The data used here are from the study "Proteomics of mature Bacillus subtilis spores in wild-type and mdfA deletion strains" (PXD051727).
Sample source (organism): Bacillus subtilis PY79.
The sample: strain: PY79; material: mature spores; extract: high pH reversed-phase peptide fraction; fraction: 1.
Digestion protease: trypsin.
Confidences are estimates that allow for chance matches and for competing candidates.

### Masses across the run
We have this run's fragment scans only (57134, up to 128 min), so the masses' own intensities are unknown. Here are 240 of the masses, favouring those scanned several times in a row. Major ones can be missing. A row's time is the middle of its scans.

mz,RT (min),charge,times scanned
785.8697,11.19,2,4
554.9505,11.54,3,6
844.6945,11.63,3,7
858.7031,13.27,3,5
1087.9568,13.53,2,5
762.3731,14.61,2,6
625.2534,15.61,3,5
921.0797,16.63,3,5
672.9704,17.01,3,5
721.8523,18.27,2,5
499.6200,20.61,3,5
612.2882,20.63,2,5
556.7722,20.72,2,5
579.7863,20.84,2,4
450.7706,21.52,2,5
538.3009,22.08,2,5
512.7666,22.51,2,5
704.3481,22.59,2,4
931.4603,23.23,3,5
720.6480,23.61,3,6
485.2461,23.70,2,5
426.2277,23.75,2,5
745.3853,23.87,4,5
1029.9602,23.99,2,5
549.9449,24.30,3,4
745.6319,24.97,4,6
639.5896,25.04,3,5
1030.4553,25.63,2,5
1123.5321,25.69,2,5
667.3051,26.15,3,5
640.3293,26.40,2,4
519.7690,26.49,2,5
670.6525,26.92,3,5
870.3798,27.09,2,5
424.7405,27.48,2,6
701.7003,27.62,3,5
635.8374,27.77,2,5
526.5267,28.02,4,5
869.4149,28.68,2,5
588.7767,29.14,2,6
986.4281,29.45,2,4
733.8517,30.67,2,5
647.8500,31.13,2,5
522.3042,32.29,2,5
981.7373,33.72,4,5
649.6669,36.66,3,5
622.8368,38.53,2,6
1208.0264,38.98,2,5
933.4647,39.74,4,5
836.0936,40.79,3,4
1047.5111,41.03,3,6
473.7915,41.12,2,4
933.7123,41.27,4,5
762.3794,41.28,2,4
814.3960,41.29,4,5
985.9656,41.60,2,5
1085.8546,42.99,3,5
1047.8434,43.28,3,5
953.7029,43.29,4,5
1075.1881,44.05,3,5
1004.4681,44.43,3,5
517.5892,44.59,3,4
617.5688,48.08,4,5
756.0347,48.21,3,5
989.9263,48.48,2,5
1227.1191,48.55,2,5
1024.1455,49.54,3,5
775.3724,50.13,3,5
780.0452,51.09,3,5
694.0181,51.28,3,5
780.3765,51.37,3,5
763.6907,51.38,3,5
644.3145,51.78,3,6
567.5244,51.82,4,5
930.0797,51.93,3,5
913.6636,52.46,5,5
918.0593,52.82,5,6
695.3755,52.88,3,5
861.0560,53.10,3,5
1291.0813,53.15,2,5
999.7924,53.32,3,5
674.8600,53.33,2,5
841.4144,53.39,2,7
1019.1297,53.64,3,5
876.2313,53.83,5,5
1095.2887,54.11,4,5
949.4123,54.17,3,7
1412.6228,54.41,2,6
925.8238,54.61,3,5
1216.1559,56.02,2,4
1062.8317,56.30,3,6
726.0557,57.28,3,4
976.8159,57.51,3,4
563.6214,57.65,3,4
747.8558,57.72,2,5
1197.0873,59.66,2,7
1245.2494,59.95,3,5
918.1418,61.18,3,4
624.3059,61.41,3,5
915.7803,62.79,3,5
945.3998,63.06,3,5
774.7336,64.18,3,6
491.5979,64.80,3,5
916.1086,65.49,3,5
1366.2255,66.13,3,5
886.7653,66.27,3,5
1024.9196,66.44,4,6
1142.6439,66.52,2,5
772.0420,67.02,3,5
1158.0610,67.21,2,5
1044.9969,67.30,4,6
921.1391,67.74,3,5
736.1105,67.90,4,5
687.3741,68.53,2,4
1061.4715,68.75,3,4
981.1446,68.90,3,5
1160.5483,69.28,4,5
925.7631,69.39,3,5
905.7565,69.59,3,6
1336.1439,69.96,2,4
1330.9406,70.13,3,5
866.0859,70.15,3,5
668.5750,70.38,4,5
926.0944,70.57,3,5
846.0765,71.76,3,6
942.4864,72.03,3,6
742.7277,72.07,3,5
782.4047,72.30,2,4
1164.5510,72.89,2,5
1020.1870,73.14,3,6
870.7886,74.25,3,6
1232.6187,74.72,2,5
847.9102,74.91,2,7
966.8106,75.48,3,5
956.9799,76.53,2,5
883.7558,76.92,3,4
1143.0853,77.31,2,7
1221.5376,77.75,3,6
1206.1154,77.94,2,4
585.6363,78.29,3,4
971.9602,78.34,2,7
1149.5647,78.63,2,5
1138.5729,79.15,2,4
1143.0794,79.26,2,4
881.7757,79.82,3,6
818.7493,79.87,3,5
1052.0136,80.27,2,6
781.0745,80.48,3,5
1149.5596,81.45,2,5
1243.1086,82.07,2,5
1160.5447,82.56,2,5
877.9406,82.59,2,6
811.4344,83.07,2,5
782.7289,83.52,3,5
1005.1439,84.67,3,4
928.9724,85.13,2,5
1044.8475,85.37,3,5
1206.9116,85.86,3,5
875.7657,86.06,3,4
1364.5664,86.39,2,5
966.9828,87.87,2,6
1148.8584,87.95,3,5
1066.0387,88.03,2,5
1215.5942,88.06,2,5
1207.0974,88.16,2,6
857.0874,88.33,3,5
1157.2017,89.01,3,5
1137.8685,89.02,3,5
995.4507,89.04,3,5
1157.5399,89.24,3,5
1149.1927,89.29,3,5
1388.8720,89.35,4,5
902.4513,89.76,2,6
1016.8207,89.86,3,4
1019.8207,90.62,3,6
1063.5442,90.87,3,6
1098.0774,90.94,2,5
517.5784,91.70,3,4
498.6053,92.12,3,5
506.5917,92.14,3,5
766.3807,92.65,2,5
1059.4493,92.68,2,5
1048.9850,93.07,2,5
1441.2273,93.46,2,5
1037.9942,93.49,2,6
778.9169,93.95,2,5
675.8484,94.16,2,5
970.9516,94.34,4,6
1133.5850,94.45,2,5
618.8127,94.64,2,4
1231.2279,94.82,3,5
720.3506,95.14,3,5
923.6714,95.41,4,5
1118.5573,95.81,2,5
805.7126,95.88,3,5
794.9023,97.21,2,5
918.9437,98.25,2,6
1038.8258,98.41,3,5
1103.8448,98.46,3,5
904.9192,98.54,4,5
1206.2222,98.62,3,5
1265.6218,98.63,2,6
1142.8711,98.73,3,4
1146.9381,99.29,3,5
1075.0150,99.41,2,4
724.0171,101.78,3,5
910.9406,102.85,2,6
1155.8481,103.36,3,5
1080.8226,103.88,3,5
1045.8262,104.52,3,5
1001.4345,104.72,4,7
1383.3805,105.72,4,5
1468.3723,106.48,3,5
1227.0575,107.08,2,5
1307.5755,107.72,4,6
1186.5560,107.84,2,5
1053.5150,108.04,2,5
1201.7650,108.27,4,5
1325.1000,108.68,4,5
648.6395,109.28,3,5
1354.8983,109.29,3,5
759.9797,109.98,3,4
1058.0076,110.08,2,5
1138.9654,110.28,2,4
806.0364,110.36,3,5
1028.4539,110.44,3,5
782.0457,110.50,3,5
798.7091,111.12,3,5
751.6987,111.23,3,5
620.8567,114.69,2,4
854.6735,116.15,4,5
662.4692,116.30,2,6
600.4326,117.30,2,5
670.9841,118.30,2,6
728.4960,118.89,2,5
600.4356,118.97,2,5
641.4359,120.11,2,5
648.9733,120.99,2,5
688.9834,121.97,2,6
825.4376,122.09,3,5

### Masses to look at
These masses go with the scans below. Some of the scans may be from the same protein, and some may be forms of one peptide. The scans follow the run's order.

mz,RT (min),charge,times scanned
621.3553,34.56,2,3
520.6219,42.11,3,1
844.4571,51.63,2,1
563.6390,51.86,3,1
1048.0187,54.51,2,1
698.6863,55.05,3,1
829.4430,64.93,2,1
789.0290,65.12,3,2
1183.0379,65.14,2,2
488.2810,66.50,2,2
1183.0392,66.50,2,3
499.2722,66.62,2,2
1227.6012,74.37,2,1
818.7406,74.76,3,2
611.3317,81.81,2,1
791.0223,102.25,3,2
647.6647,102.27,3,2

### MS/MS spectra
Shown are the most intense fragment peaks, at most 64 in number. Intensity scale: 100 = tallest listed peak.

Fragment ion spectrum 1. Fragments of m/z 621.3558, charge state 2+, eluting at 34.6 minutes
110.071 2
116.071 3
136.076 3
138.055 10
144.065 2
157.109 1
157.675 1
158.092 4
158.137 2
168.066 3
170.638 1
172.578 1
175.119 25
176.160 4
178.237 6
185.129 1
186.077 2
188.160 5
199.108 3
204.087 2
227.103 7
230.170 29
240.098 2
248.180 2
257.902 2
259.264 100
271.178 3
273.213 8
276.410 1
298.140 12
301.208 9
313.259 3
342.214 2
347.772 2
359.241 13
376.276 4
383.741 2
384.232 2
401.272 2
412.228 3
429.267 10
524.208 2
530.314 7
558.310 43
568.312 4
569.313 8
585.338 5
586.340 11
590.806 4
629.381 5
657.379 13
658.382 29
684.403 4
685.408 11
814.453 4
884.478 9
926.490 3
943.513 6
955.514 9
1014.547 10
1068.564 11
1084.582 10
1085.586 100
Candidate sequences:
  (tmt)-AQEVPEAIR (99%)
Protein: Small ribosomal subunit protein uS5 (rpsE, P21467)
Peak labels:
157.109 y1-H2O
158.092 y1-NH3
175.119 y1
230.170 intact tag
271.178 y2-NH3
273.213 a1
298.140 internal-PEA
301.208 b1
342.214 y3-NH3
359.241 y3
401.272 a2
429.267 b2
530.314 a3
558.310 b3
568.312 y5-NH3
585.338 y5
629.381 a4
657.379 b4
684.403 y6

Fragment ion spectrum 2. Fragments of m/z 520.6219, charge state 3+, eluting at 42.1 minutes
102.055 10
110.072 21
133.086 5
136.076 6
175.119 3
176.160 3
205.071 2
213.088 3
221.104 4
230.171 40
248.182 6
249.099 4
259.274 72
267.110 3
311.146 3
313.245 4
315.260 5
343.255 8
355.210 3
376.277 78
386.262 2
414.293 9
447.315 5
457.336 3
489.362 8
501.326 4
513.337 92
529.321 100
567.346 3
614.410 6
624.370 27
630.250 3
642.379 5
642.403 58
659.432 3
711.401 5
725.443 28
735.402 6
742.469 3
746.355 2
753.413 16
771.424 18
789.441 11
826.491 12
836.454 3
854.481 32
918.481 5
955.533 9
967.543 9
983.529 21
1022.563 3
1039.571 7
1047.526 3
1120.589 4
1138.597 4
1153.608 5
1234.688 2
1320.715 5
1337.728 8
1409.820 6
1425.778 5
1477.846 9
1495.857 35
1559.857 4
Candidate sequences:
  (tmt)-LADLM(ox)EEHK(tmt) (99%)
Protein: Putative aldehyde dehydrogenase DhaS (dhaS, O34660)
Peak labels:
102.055 immonium E
110.072 immonium H
230.171 intact tag
249.099 internal-EH-H2O
267.110 internal-EH
315.260 a1
343.255 b1
376.277 y1
414.293 b2
501.326 a3
513.337 y2
529.321 b3
614.410 a4
624.370 y3-H2O
642.379 y3
642.403 b4
725.443 b5-CH4SO
753.413 y4-H2O
771.424 y4
789.441 b5
854.481 b6-CH4SO
918.481 b6
967.543 y6-CH4SO
983.529 b7-CH4SO
1047.526 b7
1120.589 b8-CH4SO
1153.608 y8-CH4SO
1559.857 p

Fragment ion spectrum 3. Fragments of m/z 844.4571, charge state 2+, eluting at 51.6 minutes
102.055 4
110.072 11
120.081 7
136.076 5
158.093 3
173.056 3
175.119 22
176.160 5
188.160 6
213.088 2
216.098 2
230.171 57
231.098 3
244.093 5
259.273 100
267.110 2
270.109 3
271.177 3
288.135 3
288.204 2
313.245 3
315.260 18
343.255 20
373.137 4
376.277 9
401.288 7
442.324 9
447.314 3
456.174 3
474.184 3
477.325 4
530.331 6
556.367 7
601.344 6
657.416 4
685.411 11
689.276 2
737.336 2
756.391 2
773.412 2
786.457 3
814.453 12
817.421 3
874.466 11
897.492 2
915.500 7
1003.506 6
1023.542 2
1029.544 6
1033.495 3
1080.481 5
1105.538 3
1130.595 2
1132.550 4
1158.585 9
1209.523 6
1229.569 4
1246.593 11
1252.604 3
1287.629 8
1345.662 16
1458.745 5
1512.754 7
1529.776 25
Candidate sequences:
  (tmt)-IVNEETNEELIR (99%)
Protein: General stress protein 16U (yceD, P80875)
Peak labels:
102.055 immonium E
158.093 y1-NH3
175.119 y1
230.171 intact tag
271.177 y2-NH3
288.204 y2
315.260 a1
343.255 b1
373.137 internal-NEE
401.288 y3
442.324 b2
474.184 internal-NEET
530.331 y4
556.367 b3
657.416 a4
685.411 b4
756.391 y6-NH3
773.412 y6
786.457 a5
814.453 b5
874.466 y7
897.492 b6-H2O
915.500 b6
1003.506 y8
1029.544 b7
1130.595 a8
1132.550 y9
1158.585 b8
1229.569 y10-NH3
1246.593 y10
1287.629 b9
1345.662 y11

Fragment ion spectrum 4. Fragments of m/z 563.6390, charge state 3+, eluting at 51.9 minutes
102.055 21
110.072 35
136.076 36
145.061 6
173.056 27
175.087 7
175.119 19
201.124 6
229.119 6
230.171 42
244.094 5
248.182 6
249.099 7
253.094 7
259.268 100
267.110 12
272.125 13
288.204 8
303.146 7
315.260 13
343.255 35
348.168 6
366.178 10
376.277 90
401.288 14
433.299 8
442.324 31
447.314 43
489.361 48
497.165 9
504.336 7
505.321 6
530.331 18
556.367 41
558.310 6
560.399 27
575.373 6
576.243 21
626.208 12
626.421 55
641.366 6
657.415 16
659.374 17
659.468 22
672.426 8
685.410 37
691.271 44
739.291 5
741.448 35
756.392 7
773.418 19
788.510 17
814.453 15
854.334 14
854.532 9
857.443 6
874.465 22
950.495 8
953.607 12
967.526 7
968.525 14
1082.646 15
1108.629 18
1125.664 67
Candidate sequences:
  (tmt)-IVNEETNEELIR as its M+1 isotope (99%)
Protein: General stress protein 16U (yceD, P80875)
Peak labels:
102.055 immonium E
175.119 y1
230.171 intact tag
288.204 y2
315.260 a1
343.255 b1
401.288 y3
442.324 b2
530.331 y4
556.367 b3
641.366 y5-H2O
657.415 a4
659.374 y5
685.410 b4
756.392 y6-NH3
773.418 y6
814.453 b5
857.443 y7-NH3
874.465 y7

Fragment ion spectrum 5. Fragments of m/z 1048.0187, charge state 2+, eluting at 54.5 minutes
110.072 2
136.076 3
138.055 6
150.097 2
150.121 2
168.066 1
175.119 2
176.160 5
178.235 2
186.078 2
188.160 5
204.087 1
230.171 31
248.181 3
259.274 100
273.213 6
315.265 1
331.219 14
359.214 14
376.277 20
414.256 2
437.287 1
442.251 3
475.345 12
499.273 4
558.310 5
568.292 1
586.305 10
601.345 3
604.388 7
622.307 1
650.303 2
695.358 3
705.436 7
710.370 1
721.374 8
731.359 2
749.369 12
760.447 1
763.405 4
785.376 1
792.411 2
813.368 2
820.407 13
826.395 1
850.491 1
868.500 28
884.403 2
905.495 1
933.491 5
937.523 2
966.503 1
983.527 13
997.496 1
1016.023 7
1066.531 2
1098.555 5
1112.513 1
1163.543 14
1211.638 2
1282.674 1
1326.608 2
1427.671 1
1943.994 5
Candidate sequences:
  (tmt)-EM(ox)GSYALDN(deam)YTEVK(tmt) (99%)
Protein: Putative aldehyde dehydrogenase DhaS (dhaS, O34660)
Peak labels:
136.076 immonium Y
230.171 intact tag
331.219 a1
359.214 b1
376.277 y1
442.251 b2-CH4SO
475.345 y2
499.273 b3-CH4SO
586.305 b4-CH4SO
604.388 y3
622.307 a4
650.303 b4
705.436 y4
749.369 b5-CH4SO
785.376 a5
813.368 b5
820.407 b6-CH4SO
850.491 y5-H2O
868.500 y5
884.403 b6
933.491 b7-CH4SO
966.503 y6-NH3
983.527 y6
997.496 b7
1016.023 p-CH4SO^2+
1098.555 y7
1112.513 b8
1163.543 b9-CH4SO
1211.638 y8
1282.674 y9
1326.608 b10-CH4SO

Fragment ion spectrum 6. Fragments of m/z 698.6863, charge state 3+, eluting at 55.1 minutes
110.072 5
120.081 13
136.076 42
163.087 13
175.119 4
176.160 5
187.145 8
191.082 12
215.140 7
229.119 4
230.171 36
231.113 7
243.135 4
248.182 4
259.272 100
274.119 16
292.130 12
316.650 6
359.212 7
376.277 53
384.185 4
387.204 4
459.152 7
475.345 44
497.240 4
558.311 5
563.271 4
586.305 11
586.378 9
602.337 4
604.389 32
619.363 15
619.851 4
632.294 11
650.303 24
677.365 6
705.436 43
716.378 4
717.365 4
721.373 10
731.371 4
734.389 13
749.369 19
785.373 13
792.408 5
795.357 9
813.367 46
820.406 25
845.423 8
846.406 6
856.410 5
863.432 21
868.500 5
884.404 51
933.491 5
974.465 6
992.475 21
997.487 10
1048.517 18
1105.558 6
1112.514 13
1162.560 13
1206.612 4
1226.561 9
Relative to scan 5, the neutral mass is about 0.99 Da lighter. Shared peaks include that scan's b6, b7, b8, y1, y2, y3, y4 and y5.
Candidate sequences:
  (tmt)-EM(ox)GSYALDNYTEVK(tmt) (99%)
Protein: Putative aldehyde dehydrogenase DhaS (dhaS, O34660)
Peak labels:
136.076 immonium Y
229.119 internal-LD
230.171 intact tag
359.212 b1
376.277 y1
475.345 y2
563.271 b3
586.305 b4-CH4SO
586.378 y3-H2O
604.389 y3
632.294 b4-H2O
650.303 b4
705.436 y4
749.369 b5-CH4SO
785.373 a5
795.357 b5-H2O
813.367 b5
820.406 b6-CH4SO
856.410 a6
868.500 y5
884.404 b6
933.491 b7-CH4SO
997.487 b7
1048.517 b8-CH4SO
1112.514 b8
1162.560 b9-CH4SO
1226.561 b9

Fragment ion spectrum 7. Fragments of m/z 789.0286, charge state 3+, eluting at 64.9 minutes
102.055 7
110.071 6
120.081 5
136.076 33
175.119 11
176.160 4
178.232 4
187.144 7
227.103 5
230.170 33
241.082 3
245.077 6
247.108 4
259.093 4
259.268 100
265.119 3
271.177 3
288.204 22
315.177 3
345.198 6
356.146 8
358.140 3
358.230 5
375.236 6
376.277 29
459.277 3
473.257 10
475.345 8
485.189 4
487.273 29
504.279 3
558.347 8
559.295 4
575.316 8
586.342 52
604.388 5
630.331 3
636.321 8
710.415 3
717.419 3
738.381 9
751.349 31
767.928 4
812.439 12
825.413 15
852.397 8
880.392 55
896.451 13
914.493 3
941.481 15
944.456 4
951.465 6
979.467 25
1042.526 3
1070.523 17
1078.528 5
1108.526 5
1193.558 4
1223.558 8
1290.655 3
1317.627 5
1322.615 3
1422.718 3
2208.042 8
Candidate sequences:
  (tmt)-DQYDEVVDEM(ox)ASYAESLR (99%)
Protein: Putative aldehyde dehydrogenase DhaS (dhaS, O34660)
Peak labels:
102.055 immonium E
136.076 immonium Y
175.119 y1
230.170 intact tag
271.177 y2-NH3
288.204 y2
345.198 b1
375.236 y3
473.257 b2
504.279 y4
575.316 y5
636.321 b3
738.381 y6
751.349 b4
825.413 y7
852.397 a5
880.392 b5
896.451 y8
951.465 a6
979.467 b6
1078.528 b7
1108.526 y10-CH4SO
1193.558 b8
1223.558 y11-CH4SO

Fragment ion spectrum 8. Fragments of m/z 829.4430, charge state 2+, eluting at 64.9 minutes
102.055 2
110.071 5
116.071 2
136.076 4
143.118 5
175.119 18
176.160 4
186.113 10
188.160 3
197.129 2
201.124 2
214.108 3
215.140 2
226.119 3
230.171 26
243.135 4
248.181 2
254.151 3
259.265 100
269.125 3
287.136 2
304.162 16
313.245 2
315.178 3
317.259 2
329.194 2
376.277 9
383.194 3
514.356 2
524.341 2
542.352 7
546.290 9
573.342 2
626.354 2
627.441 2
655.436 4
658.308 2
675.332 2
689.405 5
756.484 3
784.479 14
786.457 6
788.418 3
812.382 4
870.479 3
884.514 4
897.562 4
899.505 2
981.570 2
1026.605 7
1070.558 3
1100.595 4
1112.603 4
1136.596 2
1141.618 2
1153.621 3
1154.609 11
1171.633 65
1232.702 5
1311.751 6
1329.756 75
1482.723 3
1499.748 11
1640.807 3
Candidate sequences:
  (tmt)-IDPSK(succ)LELEER (35%)
Protein: Small ribosomal subunit protein uS5 (rpsE, P21467), if the peptide is right
Peak labels:
102.055 immonium E
175.119 y1
230.171 intact tag
287.136 y2-NH3
304.162 y2
546.290 y4
658.308 y5-NH3
675.332 y5
788.418 y6
870.479 b5
1112.603 b7

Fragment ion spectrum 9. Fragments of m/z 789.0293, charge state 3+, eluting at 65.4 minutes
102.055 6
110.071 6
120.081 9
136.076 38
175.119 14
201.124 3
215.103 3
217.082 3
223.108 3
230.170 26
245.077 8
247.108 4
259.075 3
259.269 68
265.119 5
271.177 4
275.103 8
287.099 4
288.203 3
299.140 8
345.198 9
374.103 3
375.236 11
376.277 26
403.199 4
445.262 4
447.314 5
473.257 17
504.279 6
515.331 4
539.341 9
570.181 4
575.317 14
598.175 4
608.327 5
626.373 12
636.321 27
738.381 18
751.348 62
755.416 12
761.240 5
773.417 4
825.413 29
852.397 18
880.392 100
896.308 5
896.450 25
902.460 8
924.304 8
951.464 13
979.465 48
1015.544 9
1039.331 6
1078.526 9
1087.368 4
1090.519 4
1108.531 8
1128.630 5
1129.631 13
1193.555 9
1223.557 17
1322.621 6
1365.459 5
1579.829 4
Same precursor as scan 7. Recurring here: that scan's y1, y2, y3, y4, y5, y6, y7 and y8.
Candidate sequences:
  (tmt)-DQYDEVVDEM(ox)ASYAESLR (99%)
Protein: Putative aldehyde dehydrogenase DhaS (dhaS, O34660)
Peak labels:
102.055 immonium E
136.076 immonium Y
175.119 y1
201.124 internal-SL
215.103 internal-VD
217.082 internal-ES
230.170 intact tag
245.077 internal-DE
271.177 y2-NH3
288.203 y2
345.198 b1
375.236 y3
445.262 a2
473.257 b2
504.279 y4
575.317 y5
608.327 a3
636.321 b3
738.381 y6
751.348 b4
825.413 y7
852.397 a5
880.392 b5
896.450 y8
951.464 a6
979.465 b6
1078.526 b7
1108.531 y10-CH4SO
1193.555 b8
1223.557 y11-CH4SO
1322.621 y12-CH4SO

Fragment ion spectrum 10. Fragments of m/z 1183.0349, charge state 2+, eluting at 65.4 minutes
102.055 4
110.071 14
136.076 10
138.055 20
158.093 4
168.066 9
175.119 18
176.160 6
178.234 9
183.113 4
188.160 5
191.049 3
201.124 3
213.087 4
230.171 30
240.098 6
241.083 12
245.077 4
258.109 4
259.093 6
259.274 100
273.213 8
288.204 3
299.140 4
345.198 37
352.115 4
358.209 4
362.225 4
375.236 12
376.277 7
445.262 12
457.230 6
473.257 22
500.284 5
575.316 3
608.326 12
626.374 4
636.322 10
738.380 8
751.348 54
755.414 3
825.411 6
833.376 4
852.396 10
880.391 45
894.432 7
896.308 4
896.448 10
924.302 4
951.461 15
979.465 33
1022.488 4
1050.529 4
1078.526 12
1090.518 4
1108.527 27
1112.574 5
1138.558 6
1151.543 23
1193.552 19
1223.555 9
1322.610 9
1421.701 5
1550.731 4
Same neutral mass as scan 7, in a different charge state. The peaks in common include scan 7's b8, y1, y2, y3, y5, y6, y7 and y8.
Candidate sequences:
  (tmt)-DQYDEVVDEM(ox)ASYAESLR (99%)
Protein: Putative aldehyde dehydrogenase DhaS (dhaS, O34660)
Peak labels:
102.055 immonium E
136.076 immonium Y
158.093 y1-NH3
175.119 y1
183.113 internal-SL-H2O
201.124 internal-SL
230.171 intact tag
245.077 internal-DE
288.204 y2
345.198 b1
358.209 y3-NH3
375.236 y3
445.262 a2
473.257 b2
575.316 y5
608.326 a3
636.322 b3
738.380 y6
751.348 b4
825.411 y7
852.396 a5
880.391 b5
896.448 y8
951.461 a6
979.465 b6
1050.529 a7
1078.526 b7
1108.527 y10-CH4SO
1193.552 b8
1223.555 y11-CH4SO
1322.610 b9
1421.701 y13-CH4SO
1550.731 y14-CH4SO

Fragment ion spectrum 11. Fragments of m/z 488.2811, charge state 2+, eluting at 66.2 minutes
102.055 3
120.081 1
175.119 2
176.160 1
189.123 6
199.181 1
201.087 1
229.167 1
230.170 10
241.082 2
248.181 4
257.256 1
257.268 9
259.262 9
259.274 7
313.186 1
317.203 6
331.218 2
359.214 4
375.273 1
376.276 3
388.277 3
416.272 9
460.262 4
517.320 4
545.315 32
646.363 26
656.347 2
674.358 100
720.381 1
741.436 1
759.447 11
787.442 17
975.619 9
Candidate sequences:
  (tmt)-SVEELLG (95%)
Protein: Small ribosomal subunit protein uS5 (rpsE, P21467)
Peak labels:
102.055 immonium E
189.123 y2
230.170 intact tag
317.203 b1
388.277 a2
416.272 b2
517.320 a3
545.315 b3
646.363 a4
656.347 b4-H2O
674.358 b4
759.447 a5
787.442 b5

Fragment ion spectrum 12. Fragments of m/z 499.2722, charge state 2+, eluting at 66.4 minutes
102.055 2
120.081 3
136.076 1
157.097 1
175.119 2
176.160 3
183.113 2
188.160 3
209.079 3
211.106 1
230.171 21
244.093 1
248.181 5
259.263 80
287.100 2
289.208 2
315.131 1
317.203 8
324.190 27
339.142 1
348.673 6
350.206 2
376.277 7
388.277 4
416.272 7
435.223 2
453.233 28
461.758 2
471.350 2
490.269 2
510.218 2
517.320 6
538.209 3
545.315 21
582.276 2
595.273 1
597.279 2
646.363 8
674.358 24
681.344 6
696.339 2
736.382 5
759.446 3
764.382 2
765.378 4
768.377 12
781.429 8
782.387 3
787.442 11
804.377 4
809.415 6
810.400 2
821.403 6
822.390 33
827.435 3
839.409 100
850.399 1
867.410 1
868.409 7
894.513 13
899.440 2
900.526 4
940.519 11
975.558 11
Candidate sequences: not identified

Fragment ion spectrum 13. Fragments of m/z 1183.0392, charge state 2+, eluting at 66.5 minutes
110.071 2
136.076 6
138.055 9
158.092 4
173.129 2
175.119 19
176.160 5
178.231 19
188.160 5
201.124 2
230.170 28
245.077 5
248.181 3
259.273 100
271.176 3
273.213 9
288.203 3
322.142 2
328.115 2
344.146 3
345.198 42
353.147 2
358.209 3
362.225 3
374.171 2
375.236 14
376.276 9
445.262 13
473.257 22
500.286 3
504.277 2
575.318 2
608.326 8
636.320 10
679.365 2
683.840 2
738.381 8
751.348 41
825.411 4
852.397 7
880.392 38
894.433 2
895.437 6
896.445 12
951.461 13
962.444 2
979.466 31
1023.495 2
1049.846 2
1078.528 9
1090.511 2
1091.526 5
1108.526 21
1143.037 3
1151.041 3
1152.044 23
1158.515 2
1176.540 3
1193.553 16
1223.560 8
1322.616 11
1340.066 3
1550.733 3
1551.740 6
Same neutral mass as scan 7, in a different charge state, but 2 min later. Shared peaks include scan 7's y1, y2, y3, y4, y5, y6, y7 and y8.
Candidate sequences:
  (tmt)-DQYDEVVDEM(ox)ASYAESLR (99%)
Protein: Putative aldehyde dehydrogenase DhaS (dhaS, O34660)
Peak labels:
136.076 immonium Y
158.092 y1-NH3
173.129 internal-SL-CO
175.119 y1
201.124 internal-SL
230.170 intact tag
245.077 internal-DE
271.176 y2-NH3
288.203 y2
322.142 internal-ASY
344.146 internal-DEV
345.198 b1
358.209 y3-NH3
375.236 y3
445.262 a2
473.257 b2
504.277 y4
575.318 y5
608.326 a3
636.320 b3
738.381 y6
751.348 b4
825.411 y7
852.397 a5
880.392 b5
896.445 y8
951.461 a6
979.466 b6
1078.528 b7
1108.526 y10-CH4SO
1151.041 p-CH4SO^2+
1176.540 b8-NH3
1193.553 b8
1223.560 y11-CH4SO
1550.733 y14-CH4SO

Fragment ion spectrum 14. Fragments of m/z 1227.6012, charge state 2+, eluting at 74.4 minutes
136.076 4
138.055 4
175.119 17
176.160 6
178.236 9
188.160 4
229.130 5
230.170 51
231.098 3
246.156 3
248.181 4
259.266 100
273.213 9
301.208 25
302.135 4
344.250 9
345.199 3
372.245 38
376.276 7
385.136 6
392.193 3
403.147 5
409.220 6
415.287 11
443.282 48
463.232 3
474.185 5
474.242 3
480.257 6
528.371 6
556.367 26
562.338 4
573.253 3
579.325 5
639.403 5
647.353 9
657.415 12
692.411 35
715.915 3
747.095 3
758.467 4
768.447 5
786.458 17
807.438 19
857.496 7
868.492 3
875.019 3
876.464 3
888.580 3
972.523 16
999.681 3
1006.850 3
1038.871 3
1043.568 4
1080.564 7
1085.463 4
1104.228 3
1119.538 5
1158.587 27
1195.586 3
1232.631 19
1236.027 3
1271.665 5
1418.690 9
Candidate sequences:
  (tmt)-AAALTEADADLNM(ox)DDIVAYAR (99%)
Protein: Heptaprenylglyceryl phosphate synthase (pcrB, O34790)
Peak labels:
136.076 immonium Y
175.119 y1
229.130 y2-NH3
230.170 intact tag
231.098 internal-TE
246.156 y2
273.213 a1
301.208 b1
302.135 internal-TEA
344.250 a2
372.245 b2
392.193 y3-NH3
409.220 y3
415.287 a3
443.282 b3
463.232 y4-NH3
480.257 y4
528.371 a4
556.367 b4
579.325 y5
639.403 b5-H2O
657.415 b5
692.411 y6
758.467 a6
768.447 b6-H2O
786.458 b6
807.438 y7
857.496 b7
972.523 b8
1043.568 b9
1119.538 y10-CH4SO
1158.587 b10
1232.631 y11-CH4SO
1271.665 b11
1418.690 y13-CH4SO

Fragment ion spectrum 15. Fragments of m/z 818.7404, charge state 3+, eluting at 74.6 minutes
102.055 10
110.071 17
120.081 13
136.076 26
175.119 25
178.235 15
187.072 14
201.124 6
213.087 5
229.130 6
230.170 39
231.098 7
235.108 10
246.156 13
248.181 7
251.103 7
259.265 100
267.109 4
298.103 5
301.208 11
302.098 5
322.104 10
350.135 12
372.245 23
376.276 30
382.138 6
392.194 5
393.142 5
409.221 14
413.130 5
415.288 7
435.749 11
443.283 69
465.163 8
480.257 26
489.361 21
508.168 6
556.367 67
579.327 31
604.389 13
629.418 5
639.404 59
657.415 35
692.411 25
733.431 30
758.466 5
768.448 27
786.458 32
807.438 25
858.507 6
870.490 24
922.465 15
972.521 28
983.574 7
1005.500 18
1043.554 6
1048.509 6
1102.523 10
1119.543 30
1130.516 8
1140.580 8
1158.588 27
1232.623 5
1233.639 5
Same neutral mass as scan 14, at another charge and at about the same time. Recurring here: scan 14's b10, y1, y2, y3, y4, y5, y6 and y7.
Candidate sequences:
  (tmt)-AAALTEADADLNM(ox)DDIVAYAR (99%)
Protein: Heptaprenylglyceryl phosphate synthase (pcrB, O34790)
Peak labels:
102.055 immonium E
136.076 immonium Y
175.119 y1
187.072 internal-AD
213.087 internal-TE-H2O
229.130 y2-NH3
230.170 intact tag
231.098 internal-TE
235.108 internal-AY
246.156 y2
301.208 b1
302.098 internal-DAD
372.245 b2
392.194 y3-NH3
409.221 y3
415.288 a3
443.283 b3
480.257 y4
556.367 b4
579.327 y5
629.418 a5
639.404 b5-H2O
657.415 b5
692.411 y6
758.466 a6
768.448 b6-H2O
786.458 b6
807.438 y7
922.465 y8
972.521 b8
1005.500 y9-CH4SO
1043.554 b9
1119.543 y10-CH4SO
1140.580 b10-H2O
1158.588 b10
1232.623 y11-CH4SO

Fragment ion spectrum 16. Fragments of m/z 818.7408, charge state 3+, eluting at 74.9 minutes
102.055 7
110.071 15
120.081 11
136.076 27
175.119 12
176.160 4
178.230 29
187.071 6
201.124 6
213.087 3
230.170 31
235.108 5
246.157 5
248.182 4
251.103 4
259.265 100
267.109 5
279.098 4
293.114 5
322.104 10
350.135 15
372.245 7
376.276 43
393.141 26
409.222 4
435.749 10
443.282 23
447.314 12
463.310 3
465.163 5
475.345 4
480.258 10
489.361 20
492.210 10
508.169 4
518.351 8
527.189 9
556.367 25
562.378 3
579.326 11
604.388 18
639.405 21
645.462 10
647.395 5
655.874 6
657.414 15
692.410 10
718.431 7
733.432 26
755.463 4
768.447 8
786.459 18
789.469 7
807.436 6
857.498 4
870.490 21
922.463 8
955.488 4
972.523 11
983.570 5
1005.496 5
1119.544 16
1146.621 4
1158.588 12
The same precursor as scan 15 and at about the same time. Recurring here: scan 15's y1, y2, y3, y4, y5, y6, y7 and y8.
Candidate sequences:
  (tmt)-AAALTEADADLNM(ox)DDIVAYAR (99%)
Protein: Heptaprenylglyceryl phosphate synthase (pcrB, O34790)
Peak labels:
102.055 immonium E
136.076 immonium Y
175.119 y1
230.170 intact tag
246.157 y2
372.245 b2
409.222 y3
443.282 b3
480.258 y4
556.367 b4
579.326 y5
639.405 b5-H2O
657.414 b5
692.410 y6
768.447 b6-H2O
786.459 b6
807.436 y7
857.498 b7
922.463 y8
972.523 b8
1005.496 y9-CH4SO
1119.544 y10-CH4SO
1158.588 b10

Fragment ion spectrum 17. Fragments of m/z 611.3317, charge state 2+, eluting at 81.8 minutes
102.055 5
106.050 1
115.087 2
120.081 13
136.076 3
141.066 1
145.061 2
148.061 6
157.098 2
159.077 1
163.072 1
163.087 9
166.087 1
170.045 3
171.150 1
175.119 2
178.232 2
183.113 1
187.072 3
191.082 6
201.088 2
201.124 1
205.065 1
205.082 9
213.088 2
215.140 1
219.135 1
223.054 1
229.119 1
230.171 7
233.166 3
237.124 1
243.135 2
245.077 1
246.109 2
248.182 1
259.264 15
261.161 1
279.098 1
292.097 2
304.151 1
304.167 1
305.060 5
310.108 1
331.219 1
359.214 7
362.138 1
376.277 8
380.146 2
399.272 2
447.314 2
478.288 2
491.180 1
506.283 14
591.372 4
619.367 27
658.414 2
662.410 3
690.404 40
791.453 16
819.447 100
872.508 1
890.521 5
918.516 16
Candidate sequences: unassigned

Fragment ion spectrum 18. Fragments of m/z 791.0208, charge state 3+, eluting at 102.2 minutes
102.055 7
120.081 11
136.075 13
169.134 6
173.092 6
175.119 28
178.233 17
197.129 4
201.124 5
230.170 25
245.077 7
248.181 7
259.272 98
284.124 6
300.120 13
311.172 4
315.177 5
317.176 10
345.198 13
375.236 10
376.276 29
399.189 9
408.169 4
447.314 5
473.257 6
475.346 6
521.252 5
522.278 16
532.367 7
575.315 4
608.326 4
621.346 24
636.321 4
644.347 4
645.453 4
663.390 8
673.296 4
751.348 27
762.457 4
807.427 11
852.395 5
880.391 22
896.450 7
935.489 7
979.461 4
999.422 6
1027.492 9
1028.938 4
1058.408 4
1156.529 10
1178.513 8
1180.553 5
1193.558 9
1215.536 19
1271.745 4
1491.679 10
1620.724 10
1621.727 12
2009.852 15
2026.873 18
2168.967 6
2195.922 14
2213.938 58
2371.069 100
Against scan 9, the neutral mass is about 5.97 Da heavier. Shared peaks include that scan's b3, b4, b5, b6, y1, y3, y5 and y8.
Candidate sequences:
  (tmt)-DQYDEVVDEMASYAESLR and a sodium ion in place of a proton (+21.982 Da), position not fixed by the fragments (90%)
Protein: Putative aldehyde dehydrogenase DhaS (dhaS, O34660)
Peak labels:
102.055 immonium E
136.075 immonium Y
175.119 y1
230.170 intact tag
345.198 b1
375.236 y3
473.257 b2
575.315 y5
608.326 a3
636.321 b3
751.348 b4
852.395 a5
880.391 b5
896.450 y8
979.461 b6
1027.492 y9
1156.529 y10
1215.536 b8
1491.679 y13
1620.724 y14
1621.727 y14 isotope
2009.852 y17-NH3
2026.873 y17
2371.069 p

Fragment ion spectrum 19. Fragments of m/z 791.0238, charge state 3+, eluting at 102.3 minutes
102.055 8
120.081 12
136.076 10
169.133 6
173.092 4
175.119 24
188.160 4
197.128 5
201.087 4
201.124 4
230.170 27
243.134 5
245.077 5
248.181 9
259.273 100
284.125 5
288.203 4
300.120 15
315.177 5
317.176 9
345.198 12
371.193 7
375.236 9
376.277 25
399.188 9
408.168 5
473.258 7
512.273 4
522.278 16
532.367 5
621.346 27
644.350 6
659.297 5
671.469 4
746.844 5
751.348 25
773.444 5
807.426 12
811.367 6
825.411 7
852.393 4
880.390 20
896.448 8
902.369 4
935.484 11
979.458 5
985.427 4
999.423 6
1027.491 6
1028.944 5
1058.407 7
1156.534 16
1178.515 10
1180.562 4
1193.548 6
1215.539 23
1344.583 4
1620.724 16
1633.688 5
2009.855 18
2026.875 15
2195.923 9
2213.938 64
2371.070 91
The same precursor as scan 18 and at about the same time. Recurring here: scan 18's b8, y1, y3, y8, y9, y10, y14 and y17.
Candidate sequences:
  (tmt)-DQYDEVVDEMASYAESLR plus a sodium ion in place of a proton (+21.982 Da), site not determined (90%)
Protein: Putative aldehyde dehydrogenase DhaS (dhaS, O34660)
Peak labels:
102.055 immonium E
136.076 immonium Y
175.119 y1
230.170 intact tag
288.203 y2
345.198 b1
375.236 y3
473.258 b2
751.348 b4
825.411 y7
852.393 a5
880.390 b5
896.448 y8
979.458 b6
1027.491 y9
1156.534 y10
1215.539 b8
1344.583 b9
1620.724 y14
1633.688 b12
2009.855 y17-NH3
2026.875 y17
2371.070 p

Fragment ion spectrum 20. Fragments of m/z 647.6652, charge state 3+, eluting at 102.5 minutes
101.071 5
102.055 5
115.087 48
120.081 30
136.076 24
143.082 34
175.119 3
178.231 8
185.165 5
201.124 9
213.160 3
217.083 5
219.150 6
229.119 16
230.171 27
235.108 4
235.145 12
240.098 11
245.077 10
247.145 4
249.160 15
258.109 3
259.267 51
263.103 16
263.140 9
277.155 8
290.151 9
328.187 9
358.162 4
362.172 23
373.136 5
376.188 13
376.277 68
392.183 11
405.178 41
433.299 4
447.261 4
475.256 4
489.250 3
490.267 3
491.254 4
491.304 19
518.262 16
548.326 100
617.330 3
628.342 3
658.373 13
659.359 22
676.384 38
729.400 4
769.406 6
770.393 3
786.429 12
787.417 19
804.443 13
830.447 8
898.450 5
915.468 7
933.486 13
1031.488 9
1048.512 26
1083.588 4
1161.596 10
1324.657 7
Candidate sequences: unassigned

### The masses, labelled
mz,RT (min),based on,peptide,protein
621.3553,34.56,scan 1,(tmt)-AQEVPEAIR,rpsE
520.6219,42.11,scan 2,(tmt)-LADLM(ox)EEHK(tmt),dhaS
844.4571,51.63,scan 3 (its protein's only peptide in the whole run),(tmt)-IVNEETNEELIR,yceD (rests on one peptide)
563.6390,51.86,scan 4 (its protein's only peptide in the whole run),(tmt)-IVNEETNEELIR as its M+1 isotope,yceD (rests on one peptide)
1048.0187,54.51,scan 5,(tmt)-EM(ox)GSYALDN(deam)YTEVK(tmt),dhaS
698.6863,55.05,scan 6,(tmt)-EM(ox)GSYALDNYTEVK(tmt),dhaS
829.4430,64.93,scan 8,(tmt)-IDPSK(succ)LELEER (only a guess),"rpsE, if the peptide is right"
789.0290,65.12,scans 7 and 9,(tmt)-DQYDEVVDEM(ox)ASYAESLR,dhaS
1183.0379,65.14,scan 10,(tmt)-DQYDEVVDEM(ox)ASYAESLR,dhaS
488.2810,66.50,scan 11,(tmt)-SVEELLG,rpsE
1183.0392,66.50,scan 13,(tmt)-DQYDEVVDEM(ox)ASYAESLR,dhaS
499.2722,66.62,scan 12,unlabelled,-
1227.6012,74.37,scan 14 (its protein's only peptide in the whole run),(tmt)-AAALTEADADLNM(ox)DDIVAYAR,pcrB (rests on one peptide)
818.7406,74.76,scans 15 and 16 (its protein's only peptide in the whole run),(tmt)-AAALTEADADLNM(ox)DDIVAYAR,pcrB (rests on one peptide)
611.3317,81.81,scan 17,unlabelled,-
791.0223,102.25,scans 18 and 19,(tmt)-DQYDEVVDEMASYAESLR + a sodium ion in place of a proton (+21.982 Da) (site open),dhaS
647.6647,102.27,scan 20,unlabelled,-

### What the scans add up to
- Scans 1 and 11: 2 peptides of Small ribosomal subunit protein uS5 (rpsE, P21467). These scans cover residues 53-61 and 160-166 of its 166 residues. Scan 8 may belong here too.
- Scans 2, 5, 6, 7, 9, 10, 13, 18 and 19: 3 peptides of Putative aldehyde dehydrogenase DhaS (dhaS, O34660). These scans cover residues 90-98, 311-328 and 474-487 of its 495 residues.